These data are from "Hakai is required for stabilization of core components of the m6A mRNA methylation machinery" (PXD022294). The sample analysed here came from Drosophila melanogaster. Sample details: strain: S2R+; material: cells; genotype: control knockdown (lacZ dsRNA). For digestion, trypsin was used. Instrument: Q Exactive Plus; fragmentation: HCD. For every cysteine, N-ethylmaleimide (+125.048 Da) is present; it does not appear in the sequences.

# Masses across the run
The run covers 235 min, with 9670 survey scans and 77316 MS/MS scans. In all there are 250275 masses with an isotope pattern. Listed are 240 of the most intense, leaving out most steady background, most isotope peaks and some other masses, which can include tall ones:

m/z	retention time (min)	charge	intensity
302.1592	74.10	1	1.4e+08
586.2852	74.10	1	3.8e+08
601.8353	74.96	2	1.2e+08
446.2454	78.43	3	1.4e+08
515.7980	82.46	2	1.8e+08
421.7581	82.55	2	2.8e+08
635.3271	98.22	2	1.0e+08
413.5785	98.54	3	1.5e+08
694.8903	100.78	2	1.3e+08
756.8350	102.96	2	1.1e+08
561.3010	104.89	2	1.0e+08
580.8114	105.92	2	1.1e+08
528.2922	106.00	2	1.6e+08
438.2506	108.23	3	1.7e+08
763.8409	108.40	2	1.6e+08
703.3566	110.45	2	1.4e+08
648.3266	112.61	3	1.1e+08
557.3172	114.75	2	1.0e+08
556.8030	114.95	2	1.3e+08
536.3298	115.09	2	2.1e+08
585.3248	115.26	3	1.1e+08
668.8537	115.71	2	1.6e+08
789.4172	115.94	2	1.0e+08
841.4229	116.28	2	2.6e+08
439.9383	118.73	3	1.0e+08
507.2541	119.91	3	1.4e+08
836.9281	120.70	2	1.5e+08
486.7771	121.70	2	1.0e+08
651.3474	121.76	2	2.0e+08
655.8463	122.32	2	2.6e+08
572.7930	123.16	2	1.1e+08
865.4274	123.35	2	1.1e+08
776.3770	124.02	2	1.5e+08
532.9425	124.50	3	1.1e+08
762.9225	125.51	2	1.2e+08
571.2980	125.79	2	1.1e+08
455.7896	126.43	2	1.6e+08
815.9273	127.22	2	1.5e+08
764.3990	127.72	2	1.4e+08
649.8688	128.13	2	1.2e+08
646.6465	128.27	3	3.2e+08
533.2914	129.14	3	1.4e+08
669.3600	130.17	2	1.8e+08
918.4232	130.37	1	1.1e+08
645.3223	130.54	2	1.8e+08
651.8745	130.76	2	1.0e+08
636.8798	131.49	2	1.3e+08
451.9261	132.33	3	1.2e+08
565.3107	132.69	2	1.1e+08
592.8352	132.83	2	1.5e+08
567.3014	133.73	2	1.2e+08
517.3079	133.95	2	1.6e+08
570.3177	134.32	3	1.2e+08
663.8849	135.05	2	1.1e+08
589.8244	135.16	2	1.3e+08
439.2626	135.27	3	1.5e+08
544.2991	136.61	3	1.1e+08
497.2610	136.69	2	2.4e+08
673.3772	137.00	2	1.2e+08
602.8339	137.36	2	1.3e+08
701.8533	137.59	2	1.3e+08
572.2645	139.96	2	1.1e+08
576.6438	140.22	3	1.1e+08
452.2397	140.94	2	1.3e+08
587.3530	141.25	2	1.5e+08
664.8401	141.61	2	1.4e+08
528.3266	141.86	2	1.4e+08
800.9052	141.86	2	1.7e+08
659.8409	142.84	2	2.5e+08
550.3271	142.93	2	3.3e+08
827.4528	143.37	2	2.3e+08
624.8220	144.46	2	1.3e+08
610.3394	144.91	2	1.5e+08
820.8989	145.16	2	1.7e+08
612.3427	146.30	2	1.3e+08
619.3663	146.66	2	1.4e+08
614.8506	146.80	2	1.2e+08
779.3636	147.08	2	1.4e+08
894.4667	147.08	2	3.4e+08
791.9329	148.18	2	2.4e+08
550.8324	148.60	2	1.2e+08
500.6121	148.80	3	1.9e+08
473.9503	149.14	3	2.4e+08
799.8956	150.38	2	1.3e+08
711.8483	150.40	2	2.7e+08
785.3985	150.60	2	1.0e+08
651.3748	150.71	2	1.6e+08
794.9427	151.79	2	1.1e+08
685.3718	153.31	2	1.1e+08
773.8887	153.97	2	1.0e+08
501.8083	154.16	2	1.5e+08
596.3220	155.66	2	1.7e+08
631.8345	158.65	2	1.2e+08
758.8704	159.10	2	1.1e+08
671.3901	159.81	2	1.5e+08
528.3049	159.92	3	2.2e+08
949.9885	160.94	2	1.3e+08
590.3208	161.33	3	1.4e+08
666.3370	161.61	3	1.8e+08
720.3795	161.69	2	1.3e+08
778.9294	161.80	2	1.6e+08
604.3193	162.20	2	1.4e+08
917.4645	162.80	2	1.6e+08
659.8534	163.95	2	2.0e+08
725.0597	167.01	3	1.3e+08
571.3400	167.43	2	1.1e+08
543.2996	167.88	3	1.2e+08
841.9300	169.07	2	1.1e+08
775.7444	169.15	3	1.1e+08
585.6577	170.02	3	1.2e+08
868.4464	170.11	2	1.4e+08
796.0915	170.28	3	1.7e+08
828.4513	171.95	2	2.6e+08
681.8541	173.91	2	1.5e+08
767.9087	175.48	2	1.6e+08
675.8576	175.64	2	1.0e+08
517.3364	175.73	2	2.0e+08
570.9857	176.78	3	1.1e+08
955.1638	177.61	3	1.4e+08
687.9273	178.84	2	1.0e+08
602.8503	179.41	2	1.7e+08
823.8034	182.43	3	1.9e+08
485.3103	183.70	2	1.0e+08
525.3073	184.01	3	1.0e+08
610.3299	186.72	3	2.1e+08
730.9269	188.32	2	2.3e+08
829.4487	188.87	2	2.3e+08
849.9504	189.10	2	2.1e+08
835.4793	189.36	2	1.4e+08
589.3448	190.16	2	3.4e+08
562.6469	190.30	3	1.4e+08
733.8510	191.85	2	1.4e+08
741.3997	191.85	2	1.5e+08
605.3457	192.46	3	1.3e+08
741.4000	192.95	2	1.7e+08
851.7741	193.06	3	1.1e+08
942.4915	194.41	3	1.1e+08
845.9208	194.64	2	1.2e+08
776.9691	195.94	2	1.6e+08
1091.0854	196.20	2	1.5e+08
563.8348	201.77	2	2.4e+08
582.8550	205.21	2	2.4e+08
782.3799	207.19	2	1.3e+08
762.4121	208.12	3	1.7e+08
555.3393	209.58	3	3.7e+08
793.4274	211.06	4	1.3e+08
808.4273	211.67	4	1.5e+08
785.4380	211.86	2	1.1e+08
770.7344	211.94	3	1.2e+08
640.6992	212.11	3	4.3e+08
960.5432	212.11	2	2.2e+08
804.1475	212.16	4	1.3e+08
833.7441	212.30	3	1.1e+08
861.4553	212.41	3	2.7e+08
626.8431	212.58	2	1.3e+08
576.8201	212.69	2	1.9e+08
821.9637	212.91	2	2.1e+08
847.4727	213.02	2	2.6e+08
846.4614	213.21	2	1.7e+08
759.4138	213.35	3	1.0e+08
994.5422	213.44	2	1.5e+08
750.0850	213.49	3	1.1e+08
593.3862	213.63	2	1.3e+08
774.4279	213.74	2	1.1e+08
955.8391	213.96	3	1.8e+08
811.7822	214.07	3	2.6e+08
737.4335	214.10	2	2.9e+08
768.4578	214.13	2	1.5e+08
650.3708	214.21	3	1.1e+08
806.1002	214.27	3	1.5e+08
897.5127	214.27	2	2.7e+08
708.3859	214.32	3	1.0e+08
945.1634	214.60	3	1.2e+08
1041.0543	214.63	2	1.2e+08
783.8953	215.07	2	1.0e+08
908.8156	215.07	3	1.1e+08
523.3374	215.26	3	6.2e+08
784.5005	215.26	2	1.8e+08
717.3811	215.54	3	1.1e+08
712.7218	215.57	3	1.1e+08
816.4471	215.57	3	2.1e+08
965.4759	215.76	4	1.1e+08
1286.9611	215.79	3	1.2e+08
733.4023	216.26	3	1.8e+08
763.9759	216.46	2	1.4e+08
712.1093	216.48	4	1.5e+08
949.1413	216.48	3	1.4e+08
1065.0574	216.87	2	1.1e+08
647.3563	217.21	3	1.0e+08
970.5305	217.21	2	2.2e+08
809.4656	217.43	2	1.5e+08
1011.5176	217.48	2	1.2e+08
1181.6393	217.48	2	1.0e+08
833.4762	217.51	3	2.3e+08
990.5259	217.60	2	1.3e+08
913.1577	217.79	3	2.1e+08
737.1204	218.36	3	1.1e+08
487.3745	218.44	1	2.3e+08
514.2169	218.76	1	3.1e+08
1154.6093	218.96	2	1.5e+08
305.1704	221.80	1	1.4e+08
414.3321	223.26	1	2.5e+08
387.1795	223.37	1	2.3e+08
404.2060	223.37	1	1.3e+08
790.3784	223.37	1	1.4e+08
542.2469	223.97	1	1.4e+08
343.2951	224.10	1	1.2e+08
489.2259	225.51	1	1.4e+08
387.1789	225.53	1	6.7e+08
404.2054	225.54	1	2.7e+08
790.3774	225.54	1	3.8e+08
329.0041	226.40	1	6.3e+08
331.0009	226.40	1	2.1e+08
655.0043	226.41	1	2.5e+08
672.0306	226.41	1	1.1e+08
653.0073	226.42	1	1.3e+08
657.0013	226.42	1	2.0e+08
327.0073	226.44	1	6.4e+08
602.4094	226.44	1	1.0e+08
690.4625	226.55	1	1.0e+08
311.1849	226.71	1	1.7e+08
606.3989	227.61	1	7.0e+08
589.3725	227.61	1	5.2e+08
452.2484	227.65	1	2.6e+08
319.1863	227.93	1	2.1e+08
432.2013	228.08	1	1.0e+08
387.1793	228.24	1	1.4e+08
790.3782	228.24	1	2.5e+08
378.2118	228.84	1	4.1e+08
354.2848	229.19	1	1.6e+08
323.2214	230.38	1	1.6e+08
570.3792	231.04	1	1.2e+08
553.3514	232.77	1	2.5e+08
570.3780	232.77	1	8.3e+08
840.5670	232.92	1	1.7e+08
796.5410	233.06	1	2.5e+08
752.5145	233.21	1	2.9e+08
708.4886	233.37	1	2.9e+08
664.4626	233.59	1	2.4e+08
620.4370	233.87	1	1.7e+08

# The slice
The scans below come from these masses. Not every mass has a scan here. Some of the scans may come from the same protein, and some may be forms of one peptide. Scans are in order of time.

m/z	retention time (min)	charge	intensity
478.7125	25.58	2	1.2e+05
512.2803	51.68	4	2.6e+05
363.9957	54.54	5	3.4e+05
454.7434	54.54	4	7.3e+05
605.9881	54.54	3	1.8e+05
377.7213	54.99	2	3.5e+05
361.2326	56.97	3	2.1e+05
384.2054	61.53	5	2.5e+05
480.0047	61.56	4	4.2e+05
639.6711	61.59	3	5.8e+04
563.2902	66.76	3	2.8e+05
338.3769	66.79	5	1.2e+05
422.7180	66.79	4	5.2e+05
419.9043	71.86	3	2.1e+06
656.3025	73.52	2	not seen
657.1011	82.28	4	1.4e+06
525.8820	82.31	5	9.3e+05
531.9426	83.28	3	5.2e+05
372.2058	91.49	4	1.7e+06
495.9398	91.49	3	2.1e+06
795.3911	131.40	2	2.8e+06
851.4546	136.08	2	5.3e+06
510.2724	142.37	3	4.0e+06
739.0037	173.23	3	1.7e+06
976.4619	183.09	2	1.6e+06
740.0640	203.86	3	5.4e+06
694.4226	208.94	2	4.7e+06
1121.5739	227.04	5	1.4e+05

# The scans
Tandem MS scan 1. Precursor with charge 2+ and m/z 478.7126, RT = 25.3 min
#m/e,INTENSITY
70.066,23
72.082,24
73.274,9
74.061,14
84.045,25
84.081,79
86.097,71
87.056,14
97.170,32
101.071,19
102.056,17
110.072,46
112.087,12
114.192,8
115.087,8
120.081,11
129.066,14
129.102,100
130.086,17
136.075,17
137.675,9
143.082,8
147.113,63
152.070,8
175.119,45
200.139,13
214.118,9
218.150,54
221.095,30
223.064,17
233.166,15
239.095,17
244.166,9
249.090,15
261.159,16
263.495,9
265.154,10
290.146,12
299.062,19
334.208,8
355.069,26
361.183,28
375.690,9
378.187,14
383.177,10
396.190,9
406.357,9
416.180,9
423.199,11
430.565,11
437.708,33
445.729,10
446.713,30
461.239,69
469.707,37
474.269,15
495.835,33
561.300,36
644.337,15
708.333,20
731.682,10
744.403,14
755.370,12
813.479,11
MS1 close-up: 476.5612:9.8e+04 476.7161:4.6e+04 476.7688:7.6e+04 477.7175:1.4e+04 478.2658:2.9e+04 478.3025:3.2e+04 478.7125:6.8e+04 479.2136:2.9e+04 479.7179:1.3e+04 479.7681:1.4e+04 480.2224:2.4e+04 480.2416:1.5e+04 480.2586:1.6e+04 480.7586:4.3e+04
Best match: M(ox)TM(ox)SLADR
Posterior probability: 99%
Next best: nothing close
Peak assignments:
74.061  immonium T
86.097  immonium L/I
112.087  immonium R-NH3
175.119  y1
221.095  a2
249.090  b2
290.146  y2
361.183  y3
396.190  y7-H2O++
446.713  precursor-CH4SO++
469.707  precursor-H2O++
474.269  y4
561.300  y5
644.337  y6-CH4SO
708.333  y6

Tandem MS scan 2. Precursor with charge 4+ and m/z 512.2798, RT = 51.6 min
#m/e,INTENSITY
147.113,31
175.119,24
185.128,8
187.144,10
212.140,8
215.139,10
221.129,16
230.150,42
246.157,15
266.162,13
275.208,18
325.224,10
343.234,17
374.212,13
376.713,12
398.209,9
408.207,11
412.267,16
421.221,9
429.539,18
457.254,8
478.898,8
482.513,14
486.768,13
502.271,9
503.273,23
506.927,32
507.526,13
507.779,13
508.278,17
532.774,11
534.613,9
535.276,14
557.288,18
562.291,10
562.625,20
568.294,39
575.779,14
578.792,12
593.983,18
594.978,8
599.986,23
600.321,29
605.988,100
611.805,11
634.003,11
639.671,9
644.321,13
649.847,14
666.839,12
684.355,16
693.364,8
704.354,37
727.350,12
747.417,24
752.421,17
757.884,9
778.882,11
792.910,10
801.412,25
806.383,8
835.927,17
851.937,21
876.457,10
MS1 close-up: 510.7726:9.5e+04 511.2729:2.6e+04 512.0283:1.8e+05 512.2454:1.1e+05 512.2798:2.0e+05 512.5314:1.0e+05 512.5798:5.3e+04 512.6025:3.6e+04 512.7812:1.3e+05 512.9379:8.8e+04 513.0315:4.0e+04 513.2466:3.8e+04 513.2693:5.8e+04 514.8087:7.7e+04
Best match: TKLTFRPHSTESFTHKK with an M+1 precursor
Posterior probability: 99%
Next best: nothing close
Peak assignments:
147.113  y1
187.144  internal LT-CO
212.140  b2-H2O
215.139  internal LT
230.150  b2
266.162  internal HK
275.208  y2
325.224  b3-H2O
343.234  b3
374.212  y6++
412.267  y3
486.768  y16++++
507.526  precursor-H2O++++
507.779  precursor-H2O++++ isotope
532.774  y9++
534.613  y13+++
568.294  y14+++
605.988  y15+++
649.847  b11++
684.355  b12-H2O++
693.364  b12++
747.417  y6
757.884  b13-H2O++
801.412  y13++
851.937  y14++
876.457  y7

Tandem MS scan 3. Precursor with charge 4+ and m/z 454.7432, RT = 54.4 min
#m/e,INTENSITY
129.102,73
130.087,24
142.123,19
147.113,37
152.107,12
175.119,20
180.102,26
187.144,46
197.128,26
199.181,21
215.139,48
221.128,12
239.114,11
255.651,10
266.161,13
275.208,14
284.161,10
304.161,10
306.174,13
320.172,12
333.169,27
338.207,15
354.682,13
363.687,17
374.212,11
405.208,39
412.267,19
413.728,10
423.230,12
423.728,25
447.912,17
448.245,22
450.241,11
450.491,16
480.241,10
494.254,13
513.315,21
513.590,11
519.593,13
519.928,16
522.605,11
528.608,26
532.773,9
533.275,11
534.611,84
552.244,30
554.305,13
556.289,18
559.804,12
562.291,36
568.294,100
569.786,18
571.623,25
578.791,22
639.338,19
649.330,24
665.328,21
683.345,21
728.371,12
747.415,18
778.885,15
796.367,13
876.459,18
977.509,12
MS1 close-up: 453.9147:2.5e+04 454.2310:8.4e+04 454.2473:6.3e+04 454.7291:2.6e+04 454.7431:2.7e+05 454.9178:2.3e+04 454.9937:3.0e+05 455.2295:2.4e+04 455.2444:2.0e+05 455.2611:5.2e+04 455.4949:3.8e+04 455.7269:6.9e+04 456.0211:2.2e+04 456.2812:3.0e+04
Best match: LTFRPHSTESFTHKK
Posterior probability: 99%
Next best: nothing close
Peak assignments:
129.102  y1-H2O
130.087  y1-NH3
147.113  y1
187.144  a2
197.128  b2-H2O
215.139  b2
239.114  internal TH
266.161  internal HK
275.208  y2
374.212  y6++
412.267  y3
450.241  precursor-H2O++++
450.491  precursor-NH3++++
513.315  y4
532.773  y9++
533.275  y9++ isotope
534.611  y13+++
552.244  internal PHSTE
568.294  y14+++
569.786  b10-H2O++
578.791  b10++
747.415  y6
876.459  y7
977.509  y8

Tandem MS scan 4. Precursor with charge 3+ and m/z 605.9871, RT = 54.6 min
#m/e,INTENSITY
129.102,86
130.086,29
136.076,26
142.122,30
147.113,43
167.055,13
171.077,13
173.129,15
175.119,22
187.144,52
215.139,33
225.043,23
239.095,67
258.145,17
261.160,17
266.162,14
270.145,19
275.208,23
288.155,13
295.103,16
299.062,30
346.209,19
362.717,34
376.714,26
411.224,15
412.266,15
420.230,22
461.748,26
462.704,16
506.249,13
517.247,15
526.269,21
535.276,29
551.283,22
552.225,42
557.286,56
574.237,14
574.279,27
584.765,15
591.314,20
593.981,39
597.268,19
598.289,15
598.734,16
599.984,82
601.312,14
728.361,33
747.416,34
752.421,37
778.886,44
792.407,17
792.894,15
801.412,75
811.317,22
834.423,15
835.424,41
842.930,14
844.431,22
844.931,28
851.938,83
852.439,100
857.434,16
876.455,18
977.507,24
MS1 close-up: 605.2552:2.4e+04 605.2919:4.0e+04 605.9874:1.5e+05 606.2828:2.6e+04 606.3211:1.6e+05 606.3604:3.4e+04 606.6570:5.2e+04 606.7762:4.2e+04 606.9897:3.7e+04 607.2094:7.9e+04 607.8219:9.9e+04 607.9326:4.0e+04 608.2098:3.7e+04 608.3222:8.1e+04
The same neutral mass as scan 3, at another charge and at about the same time. The peaks in common include that scan's b2, y1, y2, y3, y6, y7 and y8.
Best match: LTFRPHSTESFTHKK
Posterior probability: 99%
Next best: nothing close
Peak assignments:
129.102  y1-H2O
130.086  y1-NH3
147.113  y1
187.144  a2
215.139  b2
266.162  internal HK
275.208  y2
376.714  b6++
411.224  b7-H2O++
412.266  y3
420.230  b7++
461.748  b8-H2O++
526.269  b9-H2O++
535.276  b9++
599.984  precursor-H2O+++
747.416  y6
752.421  b6
792.407  y13-H2O++
792.894  y13-NH3++
801.412  y13++
835.424  b14++
842.930  y14-H2O++
851.938  y14++
852.439  y14++ isotope
876.455  y7
977.507  y8

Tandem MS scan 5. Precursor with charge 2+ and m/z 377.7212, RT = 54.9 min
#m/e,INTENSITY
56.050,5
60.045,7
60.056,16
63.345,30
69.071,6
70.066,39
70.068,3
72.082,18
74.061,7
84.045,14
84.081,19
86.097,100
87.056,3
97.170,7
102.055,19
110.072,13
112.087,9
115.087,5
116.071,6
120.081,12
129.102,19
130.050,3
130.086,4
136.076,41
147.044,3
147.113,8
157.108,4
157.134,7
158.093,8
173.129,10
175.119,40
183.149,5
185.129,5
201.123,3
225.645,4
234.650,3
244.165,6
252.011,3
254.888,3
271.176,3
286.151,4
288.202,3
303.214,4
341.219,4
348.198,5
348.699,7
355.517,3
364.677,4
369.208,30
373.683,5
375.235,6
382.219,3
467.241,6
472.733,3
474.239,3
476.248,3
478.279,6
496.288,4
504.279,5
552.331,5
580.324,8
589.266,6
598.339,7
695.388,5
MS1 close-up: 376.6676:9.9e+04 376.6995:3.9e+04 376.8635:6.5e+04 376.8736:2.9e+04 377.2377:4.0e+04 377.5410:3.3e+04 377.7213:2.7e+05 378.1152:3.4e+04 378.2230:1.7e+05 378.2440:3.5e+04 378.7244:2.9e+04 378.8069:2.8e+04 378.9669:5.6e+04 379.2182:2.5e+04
Best match: unidentified

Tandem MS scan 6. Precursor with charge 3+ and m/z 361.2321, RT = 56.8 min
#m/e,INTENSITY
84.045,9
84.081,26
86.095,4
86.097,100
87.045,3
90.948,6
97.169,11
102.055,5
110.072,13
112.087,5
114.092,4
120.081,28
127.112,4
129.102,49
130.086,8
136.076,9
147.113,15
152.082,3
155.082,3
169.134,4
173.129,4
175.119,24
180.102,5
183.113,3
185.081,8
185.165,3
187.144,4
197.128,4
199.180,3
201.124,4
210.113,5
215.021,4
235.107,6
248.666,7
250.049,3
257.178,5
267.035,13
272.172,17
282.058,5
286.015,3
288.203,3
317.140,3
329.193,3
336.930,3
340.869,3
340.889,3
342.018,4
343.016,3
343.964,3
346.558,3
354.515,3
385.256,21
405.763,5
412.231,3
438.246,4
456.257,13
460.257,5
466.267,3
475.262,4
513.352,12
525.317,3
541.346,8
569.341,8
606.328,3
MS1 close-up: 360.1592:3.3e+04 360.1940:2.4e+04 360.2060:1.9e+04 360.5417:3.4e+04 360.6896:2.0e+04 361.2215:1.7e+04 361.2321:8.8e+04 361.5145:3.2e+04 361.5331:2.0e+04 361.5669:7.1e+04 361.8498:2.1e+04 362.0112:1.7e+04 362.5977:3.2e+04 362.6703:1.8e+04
Best match: RPTTLKLPR
Posterior probability: 98%
Next best: nothing close
Peak assignments:
84.081  immonium K-NH3
86.097  immonium L/I
112.087  immonium R-NH3
175.119  y1
248.666  y4-NH3++
257.178  y4++
272.172  y2
385.256  y3
405.763  b7++
438.246  b4-H2O
456.257  b4
513.352  y4
541.346  precursor++
569.341  b5

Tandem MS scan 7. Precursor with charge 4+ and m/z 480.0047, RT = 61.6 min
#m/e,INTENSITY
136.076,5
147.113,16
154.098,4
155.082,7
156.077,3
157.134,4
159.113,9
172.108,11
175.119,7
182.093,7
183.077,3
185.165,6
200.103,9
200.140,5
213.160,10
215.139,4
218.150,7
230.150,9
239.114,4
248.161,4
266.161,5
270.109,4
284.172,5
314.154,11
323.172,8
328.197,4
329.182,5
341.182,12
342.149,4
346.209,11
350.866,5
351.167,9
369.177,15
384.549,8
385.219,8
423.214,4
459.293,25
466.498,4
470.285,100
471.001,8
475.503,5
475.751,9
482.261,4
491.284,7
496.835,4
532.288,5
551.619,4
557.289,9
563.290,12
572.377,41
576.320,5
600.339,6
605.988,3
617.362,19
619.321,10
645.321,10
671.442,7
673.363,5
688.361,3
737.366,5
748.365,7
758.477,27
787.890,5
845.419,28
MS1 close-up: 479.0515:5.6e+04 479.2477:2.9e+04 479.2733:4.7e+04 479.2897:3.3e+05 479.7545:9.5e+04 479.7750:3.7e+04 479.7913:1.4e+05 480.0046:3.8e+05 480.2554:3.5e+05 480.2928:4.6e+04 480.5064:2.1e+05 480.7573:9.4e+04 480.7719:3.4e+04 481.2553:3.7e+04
Best match: TKLTFRPHSTESFTHK
Posterior probability: 99%
Next best: nothing close
Peak assignments:
147.113  y1
230.150  b2
266.161  y2-H2O
284.172  y2
385.219  y3
475.503  precursor-H2O++++
475.751  precursor-NH3++++
491.284  b8++
532.288  y4
563.290  y14+++
576.320  b10-H2O++
605.988  y15+++
619.321  y5
737.366  y12++
748.365  y6
787.890  y13++
Looks chimeric with: QASVIIQAK, charge 2, m/z 479.29; its peaks: b2 200.103, y2 218.150, y3 346.209, y4 459.293, y5 572.377, y6 671.442, y7 758.477

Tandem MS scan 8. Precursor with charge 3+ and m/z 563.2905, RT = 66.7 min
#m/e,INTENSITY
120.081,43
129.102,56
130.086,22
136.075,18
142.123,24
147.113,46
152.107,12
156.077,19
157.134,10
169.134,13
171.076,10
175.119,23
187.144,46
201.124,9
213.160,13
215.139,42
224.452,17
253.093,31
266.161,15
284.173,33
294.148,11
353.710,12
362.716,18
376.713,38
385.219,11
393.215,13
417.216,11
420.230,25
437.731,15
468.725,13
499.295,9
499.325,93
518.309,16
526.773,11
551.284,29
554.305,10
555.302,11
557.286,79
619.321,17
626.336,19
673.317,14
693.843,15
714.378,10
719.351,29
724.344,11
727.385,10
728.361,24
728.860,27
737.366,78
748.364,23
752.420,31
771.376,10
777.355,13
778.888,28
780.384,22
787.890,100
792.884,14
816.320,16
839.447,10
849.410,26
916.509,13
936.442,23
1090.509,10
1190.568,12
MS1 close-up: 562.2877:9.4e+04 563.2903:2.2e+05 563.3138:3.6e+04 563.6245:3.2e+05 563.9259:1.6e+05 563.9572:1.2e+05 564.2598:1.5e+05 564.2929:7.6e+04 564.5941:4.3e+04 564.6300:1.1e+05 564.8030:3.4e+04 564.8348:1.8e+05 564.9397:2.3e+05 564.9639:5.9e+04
Compared with scan 4, this peptide measures about 128.09 Da lighter. Shared peaks include scan 4's b2, b6, b6++, b7++ and y1. Shifted by that mass, divided by the ion's charge: that scan's b14++ to 771.376 (b13++ here), y3 to 284.173 (y2 here), y6 to 619.321 (y5 here), y7 to 748.364 (y6 here), y8 to 849.410 (y7 here).
Best match: LTFRPHSTESFTHK
Posterior probability: 99%
Next best: nothing close
Peak assignments:
120.081  immonium F
129.102  y1-H2O
130.086  y1-NH3
147.113  y1
187.144  a2
215.139  b2
266.161  y2-H2O
284.173  y2
376.713  b6++
385.219  y3
420.230  b7++
468.725  y8++
518.309  b4
557.286  precursor-H2O+++
619.321  y5
693.843  b12-H2O++
728.361  y12-H2O++
728.860  y12-H2O++ isotope
737.366  y12++
748.364  y6
752.420  b6
771.376  b13++
778.888  y13-H2O++
787.890  y13++
839.447  b7
849.410  y7
936.442  y8
Looks chimeric with: HDAFETDFTAHKDR, charge 3, m/z 563.93; its peaks: y1 175.119, b2 253.093, y4 555.302, y5 626.336, y6 727.385, b7 816.320

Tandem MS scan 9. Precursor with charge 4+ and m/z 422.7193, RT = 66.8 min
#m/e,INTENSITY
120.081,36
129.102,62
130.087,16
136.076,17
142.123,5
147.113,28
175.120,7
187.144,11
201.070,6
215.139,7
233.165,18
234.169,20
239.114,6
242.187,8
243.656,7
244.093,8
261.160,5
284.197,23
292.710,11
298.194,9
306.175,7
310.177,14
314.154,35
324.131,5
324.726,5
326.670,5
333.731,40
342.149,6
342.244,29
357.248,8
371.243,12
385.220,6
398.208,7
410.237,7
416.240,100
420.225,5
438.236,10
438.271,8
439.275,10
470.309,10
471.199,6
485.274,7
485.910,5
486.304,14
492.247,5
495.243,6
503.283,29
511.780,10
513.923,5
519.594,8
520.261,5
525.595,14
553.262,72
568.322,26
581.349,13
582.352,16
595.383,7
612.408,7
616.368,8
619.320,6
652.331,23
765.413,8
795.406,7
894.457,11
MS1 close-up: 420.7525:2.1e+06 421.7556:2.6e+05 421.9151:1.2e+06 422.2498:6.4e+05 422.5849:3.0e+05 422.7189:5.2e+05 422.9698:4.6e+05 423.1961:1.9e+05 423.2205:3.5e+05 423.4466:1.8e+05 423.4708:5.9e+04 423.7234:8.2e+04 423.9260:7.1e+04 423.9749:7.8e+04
The same neutral mass as scan 8, in a different charge state and at about the same time. Recurring here: that scan's b2, y1, y3 and y5.
Best match: LTFRPHSTESFTHK
Posterior probability: 90%
Next best: nothing close
Peak assignments:
120.081  immonium F
129.102  y1-H2O
130.087  y1-NH3
147.113  y1
187.144  a2
215.139  b2
385.220  y3
525.595  y13+++
619.320  y5
652.331  b11++
Looks chimeric with: KLKELVDQYK, charge 3, m/z 421.91; its peaks: b2 242.187, y2 310.177, y3 438.236, y4 553.262, b5 612.408, y6 765.413, y7 894.457

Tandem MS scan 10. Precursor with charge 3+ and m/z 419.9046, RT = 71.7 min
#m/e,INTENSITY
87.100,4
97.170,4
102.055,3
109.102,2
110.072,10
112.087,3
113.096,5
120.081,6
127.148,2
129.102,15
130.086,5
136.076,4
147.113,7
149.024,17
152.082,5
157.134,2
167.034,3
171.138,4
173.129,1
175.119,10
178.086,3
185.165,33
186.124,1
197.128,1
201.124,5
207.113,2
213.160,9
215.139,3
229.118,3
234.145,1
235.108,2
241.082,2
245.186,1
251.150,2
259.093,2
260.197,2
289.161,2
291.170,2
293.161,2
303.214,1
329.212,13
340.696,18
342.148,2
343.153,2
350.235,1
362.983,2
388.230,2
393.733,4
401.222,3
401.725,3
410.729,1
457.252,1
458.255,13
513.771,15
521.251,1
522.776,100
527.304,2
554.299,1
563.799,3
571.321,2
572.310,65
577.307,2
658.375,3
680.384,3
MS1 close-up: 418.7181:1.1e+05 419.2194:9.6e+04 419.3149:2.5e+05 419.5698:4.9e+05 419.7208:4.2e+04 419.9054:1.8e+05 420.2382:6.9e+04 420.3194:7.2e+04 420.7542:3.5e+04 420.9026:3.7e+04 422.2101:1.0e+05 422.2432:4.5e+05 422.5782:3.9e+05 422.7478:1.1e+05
Best match: unassigned

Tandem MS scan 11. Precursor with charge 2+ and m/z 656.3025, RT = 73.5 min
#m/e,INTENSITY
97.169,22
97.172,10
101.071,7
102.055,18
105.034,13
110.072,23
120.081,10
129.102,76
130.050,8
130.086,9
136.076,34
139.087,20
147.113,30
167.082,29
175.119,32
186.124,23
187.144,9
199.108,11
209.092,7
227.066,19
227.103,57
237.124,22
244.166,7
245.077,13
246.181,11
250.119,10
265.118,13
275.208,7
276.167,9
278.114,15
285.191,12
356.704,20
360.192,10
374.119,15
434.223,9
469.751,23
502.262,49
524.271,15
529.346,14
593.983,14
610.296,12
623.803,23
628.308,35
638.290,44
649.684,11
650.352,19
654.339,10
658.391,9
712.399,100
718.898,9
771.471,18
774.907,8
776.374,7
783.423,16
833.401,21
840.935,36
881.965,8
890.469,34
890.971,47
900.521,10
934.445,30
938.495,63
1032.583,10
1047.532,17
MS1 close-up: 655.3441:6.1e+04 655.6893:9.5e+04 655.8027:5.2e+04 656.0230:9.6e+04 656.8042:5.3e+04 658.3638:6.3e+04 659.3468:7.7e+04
Best match: EDEPEPLPETR
Posterior probability: 90%
Next best: nothing close
Peak assignments:
102.055  a1
175.119  y1
227.066  b2-H2O
245.077  b2
276.167  y2
356.704  y6++
374.119  b3
469.751  y8++
502.262  y4
712.399  y6
938.495  y8

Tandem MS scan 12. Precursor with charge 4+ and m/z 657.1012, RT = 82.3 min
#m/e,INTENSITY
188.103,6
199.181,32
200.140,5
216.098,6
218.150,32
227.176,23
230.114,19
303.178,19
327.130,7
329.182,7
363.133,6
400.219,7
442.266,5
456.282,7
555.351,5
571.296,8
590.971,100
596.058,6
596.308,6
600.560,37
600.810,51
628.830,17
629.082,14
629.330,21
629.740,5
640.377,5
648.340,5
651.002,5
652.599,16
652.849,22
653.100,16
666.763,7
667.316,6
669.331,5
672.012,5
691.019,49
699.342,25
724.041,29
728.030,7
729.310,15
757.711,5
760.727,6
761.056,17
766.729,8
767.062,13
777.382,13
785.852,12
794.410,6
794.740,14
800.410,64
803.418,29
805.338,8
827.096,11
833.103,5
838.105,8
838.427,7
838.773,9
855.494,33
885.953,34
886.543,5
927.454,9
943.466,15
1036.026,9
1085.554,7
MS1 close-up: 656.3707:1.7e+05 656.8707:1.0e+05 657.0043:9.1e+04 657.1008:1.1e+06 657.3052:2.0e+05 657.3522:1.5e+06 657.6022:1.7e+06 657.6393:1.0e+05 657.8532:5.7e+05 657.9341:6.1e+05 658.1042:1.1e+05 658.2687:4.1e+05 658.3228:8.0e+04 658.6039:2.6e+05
Best match: ILTQVGKDPTTDRPTQLREEEAK
Posterior probability: 99%
Next best: nothing close
Peak assignments:
199.181  a2
200.140  y2-H2O
218.150  y2
227.176  b2
230.114  internal TQ
329.182  y3-H2O
400.219  internal VGKD
442.266  internal LTQV
456.282  b4
555.351  b5
590.971  y15+++
600.560  y21++++
600.810  y10++
628.830  y22++++
629.082  y22++++ isotope
629.330  y22++++ 2nd isotope
652.599  precursor-H2O++++
652.849  precursor-NH3++++
653.100  precursor-NH3++++ isotope
672.012  y17+++
691.019  y18+++
724.041  y19+++
766.729  y20+++
767.062  y20+++ isotope
800.410  y21+++
803.418  b21+++
827.096  b22+++
838.105  y22+++
855.494  b8
885.953  y15++
943.466  y16++
1036.026  y18++
1085.554  y19++

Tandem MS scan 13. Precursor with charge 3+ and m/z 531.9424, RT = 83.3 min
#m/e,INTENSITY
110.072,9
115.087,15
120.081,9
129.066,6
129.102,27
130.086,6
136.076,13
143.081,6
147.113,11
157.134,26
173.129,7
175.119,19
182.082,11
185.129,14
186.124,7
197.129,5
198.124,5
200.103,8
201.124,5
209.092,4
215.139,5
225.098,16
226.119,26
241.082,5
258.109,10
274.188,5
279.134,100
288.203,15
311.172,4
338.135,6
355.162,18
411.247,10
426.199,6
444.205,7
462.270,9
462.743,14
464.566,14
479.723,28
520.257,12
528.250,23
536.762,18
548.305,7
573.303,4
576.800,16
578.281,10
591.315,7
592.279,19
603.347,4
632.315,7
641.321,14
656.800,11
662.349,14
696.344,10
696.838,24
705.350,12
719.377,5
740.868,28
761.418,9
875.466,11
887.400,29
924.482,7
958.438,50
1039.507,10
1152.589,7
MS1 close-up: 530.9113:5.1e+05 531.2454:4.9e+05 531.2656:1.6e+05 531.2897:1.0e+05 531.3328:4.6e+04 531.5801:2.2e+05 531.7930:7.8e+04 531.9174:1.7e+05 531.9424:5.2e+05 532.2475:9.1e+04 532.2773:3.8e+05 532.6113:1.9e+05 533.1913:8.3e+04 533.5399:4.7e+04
Best match: IAQELDYVNHHVR
Posterior probability: 99%
Next best: nothing close
Peak assignments:
110.072  immonium H
136.076  immonium Y
157.134  a2
175.119  y1
185.129  b2
274.188  y2
411.247  y3
462.743  y7++
520.257  y8++
548.305  y4
576.800  y9++
632.315  y10-H2O++
641.321  y10++
662.349  y5
696.344  y11-H2O++
696.838  y11-NH3++
705.350  y11++
740.868  y12++
761.418  y6
924.482  y7
1039.507  y8
1152.589  y9

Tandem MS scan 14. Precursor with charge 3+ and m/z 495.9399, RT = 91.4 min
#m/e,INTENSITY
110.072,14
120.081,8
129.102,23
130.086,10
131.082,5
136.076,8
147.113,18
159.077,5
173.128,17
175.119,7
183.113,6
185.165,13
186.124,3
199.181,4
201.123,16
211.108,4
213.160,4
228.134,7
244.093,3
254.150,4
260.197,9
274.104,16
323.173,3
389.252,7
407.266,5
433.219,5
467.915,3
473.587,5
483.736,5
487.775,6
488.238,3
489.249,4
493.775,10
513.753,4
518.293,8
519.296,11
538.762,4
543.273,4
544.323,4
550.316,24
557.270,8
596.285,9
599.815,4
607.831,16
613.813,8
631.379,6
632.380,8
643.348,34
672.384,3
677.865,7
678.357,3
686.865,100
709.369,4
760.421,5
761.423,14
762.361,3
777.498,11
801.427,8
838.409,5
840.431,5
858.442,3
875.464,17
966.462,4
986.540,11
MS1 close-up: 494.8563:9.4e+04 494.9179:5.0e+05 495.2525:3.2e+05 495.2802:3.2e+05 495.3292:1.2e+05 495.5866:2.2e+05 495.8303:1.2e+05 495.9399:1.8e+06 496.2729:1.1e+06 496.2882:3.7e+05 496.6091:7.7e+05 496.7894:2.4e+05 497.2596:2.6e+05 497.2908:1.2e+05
Best match: ISADLGKEQHFIK
Posterior probability: 99%
Next best: nothing close
Peak assignments:
110.072  immonium H
120.081  immonium F
129.102  y1-H2O
130.086  y1-NH3
131.082  internal SA-CO
147.113  y1
159.077  internal SA
173.128  a2
183.113  b2-H2O
186.124  internal GK
201.123  b2
254.150  b3-H2O
260.197  y2
274.104  internal SAD
389.252  y3-H2O
407.266  y3
493.775  y8++
544.323  y4
550.316  y9++
607.831  y10++
613.813  b11++
643.348  y11++
672.384  y5
677.865  y12-H2O++
678.357  y12-NH3++
686.865  y12++
801.427  y6
986.540  y8

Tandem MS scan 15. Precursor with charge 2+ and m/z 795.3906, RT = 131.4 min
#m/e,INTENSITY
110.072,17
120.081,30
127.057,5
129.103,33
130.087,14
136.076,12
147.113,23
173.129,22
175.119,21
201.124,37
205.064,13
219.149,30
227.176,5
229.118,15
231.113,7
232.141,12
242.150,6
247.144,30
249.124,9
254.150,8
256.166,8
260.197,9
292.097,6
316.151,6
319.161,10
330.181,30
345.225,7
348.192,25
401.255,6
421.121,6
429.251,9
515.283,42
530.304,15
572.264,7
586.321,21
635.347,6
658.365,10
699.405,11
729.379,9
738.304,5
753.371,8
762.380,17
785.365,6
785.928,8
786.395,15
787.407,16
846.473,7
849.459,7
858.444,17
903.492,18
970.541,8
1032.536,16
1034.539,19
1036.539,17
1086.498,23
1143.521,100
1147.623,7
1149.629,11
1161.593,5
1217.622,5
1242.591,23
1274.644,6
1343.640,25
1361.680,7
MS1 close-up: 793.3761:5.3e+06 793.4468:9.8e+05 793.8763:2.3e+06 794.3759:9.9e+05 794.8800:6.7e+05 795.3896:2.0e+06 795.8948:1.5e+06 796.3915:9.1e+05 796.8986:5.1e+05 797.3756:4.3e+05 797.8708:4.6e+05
Best match: unknown

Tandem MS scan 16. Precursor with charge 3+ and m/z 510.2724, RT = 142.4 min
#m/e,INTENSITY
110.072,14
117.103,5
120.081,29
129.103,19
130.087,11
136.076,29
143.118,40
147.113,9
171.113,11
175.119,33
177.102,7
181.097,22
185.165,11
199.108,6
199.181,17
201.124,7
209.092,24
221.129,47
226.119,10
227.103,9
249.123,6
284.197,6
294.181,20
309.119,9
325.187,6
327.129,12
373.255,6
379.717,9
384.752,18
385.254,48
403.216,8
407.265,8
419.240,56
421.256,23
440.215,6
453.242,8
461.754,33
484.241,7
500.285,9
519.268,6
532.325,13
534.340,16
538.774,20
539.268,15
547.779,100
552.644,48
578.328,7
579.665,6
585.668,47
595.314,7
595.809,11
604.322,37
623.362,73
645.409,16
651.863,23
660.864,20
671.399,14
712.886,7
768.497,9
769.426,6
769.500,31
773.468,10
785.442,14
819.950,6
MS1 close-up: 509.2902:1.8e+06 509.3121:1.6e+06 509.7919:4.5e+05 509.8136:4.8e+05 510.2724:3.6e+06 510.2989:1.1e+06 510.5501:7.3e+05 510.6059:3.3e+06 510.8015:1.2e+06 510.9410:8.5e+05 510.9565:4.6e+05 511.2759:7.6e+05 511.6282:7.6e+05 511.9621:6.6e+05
Best match: (pyro)-QPLLGDHNHLFVR
Posterior probability: 99%
Next best: nothing close
Peak assignments:
110.072  immonium H
120.081  immonium F
143.118  internal LG-CO
171.113  internal LG
175.119  y1
181.097  a2
209.092  b2
284.197  internal LLG
294.181  a3
403.216  y10+++
421.256  y3
453.242  y7-NH3++
461.754  y7++
519.268  y8++
534.340  y4
538.774  y9-H2O++
539.268  y9-NH3++
547.779  y9++
595.314  y10-H2O++
595.809  y10-NH3++
604.322  y10++
651.863  y11-H2O++
660.864  y11++
671.399  y5
785.442  y6

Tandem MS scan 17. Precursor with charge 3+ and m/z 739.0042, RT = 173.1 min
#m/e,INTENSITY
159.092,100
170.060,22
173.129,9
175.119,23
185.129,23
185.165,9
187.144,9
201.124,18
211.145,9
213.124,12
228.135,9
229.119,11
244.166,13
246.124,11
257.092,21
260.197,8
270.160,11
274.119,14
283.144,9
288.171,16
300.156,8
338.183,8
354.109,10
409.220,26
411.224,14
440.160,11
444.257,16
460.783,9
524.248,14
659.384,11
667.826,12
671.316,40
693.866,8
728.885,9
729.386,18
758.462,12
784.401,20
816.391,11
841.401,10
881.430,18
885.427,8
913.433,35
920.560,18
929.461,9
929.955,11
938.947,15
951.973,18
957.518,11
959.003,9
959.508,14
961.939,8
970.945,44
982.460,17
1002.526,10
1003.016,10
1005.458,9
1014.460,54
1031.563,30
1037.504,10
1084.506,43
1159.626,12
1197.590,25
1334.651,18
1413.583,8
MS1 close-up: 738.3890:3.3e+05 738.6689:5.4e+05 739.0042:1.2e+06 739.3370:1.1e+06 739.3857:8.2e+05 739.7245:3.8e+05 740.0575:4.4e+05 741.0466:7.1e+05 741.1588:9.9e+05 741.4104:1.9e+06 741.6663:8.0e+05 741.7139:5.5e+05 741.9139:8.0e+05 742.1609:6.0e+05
Best match: WSDGSM(ox)SLHLGNEIFDAYR with an M+1 precursor
Posterior probability: 99%
Next best: nothing close
Peak assignments:
159.092  immonium W
173.129  internal SL-CO
175.119  y1
201.124  internal SL
246.124  a2
274.119  b2
338.183  y2
409.220  y3
524.248  y4
667.826  y11++
671.316  y5
784.401  y6
841.401  y14++
913.433  y7
938.947  y17-CH4SO++
961.939  y17-H2O++
970.945  y17++
982.460  y18-CH4SO++
1005.458  y18-H2O++
1014.460  y18++
1084.506  y9
1197.590  y10
1334.651  y11
1413.583  b13-NH3

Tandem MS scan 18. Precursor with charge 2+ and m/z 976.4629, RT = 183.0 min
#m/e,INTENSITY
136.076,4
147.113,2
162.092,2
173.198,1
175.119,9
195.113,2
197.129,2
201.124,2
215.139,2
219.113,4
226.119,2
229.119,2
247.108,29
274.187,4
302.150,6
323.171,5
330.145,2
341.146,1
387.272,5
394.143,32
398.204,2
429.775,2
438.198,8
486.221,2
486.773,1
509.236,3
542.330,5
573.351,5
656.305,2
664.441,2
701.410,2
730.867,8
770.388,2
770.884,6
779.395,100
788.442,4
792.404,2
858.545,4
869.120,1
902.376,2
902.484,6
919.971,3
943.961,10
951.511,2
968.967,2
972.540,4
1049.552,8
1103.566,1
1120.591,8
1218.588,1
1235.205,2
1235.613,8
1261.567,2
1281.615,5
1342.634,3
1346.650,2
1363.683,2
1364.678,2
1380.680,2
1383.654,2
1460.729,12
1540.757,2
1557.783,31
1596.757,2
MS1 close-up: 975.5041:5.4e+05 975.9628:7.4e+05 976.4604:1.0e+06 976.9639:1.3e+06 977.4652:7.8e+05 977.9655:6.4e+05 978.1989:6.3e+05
Best match: no reliable match

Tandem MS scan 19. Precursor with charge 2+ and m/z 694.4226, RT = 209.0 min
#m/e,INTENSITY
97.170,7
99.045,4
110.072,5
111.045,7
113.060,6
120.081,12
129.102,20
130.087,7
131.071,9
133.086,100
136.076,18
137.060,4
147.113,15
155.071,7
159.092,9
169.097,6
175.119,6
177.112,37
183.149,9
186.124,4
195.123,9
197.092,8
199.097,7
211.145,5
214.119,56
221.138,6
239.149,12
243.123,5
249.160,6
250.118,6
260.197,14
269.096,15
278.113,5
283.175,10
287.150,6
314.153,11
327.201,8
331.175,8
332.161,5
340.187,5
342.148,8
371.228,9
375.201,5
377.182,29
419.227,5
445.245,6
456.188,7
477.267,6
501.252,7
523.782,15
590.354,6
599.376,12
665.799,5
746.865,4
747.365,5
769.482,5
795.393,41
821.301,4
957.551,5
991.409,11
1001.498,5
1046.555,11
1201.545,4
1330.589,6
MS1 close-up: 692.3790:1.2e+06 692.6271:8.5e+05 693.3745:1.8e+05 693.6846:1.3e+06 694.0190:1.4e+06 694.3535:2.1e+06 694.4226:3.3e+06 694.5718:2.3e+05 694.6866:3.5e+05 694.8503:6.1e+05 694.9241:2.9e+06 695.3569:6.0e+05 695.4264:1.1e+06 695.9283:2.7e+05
Best match: no confident match

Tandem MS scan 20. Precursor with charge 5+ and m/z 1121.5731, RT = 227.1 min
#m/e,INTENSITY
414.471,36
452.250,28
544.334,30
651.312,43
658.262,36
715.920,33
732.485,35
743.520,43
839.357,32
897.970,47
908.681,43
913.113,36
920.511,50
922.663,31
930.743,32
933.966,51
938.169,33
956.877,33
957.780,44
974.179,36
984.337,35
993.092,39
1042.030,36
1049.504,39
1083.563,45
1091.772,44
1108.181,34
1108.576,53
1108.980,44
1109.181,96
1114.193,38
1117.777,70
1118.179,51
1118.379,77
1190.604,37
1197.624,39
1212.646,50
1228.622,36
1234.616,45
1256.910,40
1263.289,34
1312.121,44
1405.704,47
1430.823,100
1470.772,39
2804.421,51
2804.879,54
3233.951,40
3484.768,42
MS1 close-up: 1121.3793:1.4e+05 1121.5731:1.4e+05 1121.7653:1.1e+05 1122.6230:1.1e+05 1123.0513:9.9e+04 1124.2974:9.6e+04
Best match: none found

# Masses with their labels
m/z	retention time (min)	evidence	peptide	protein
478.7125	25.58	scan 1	M(ox)TM(ox)SLADR	Atu
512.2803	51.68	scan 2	TKLTFRPHSTESFTHKK with an M+1 precursor	Atu
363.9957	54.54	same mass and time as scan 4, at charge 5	LTFRPHSTESFTHKK	Atu
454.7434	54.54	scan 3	LTFRPHSTESFTHKK	Atu
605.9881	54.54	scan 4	LTFRPHSTESFTHKK	Atu
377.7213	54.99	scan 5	not assigned	-
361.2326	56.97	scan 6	RPTTLKLPR	RpL23a
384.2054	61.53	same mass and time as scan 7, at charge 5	TKLTFRPHSTESFTHK	Atu
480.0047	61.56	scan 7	TKLTFRPHSTESFTHK	Atu
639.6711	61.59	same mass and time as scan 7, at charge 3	TKLTFRPHSTESFTHK	Atu
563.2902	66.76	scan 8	LTFRPHSTESFTHK	Atu
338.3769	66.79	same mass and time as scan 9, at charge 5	LTFRPHSTESFTHK	Atu
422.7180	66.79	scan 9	LTFRPHSTESFTHK	Atu
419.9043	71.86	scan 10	not assigned	-
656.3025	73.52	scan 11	EDEPEPLPETR	Atu
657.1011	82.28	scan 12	ILTQVGKDPTTDRPTQLREEEAK	Atu
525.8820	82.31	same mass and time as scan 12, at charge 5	ILTQVGKDPTTDRPTQLREEEAK	Atu
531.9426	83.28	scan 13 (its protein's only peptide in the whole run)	IAQELDYVNHHVR	NUCB1 (rests on one peptide)
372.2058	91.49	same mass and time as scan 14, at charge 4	ISADLGKEQHFIK	Atu
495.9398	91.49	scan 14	ISADLGKEQHFIK	Atu
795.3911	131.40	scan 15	not assigned	-
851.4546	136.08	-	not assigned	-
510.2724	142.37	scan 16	(pyro)-QPLLGDHNHLFVR	Atu
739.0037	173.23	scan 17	WSDGSM(ox)SLHLGNEIFDAYR with an M+1 precursor	Atu
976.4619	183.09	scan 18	not assigned	-
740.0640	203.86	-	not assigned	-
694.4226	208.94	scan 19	not assigned	-
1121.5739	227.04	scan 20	not assigned	-

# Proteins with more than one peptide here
- Scans 1, 2, 3, 4, 7, 8, 9, 11, 12, 14, 16 and 17: 10 peptides of Another transcription unit protein (Atu, Q94546). These scans cover residues 369-379, 387-399, 465-496, 509-533 and 542-564 of its 725 residues.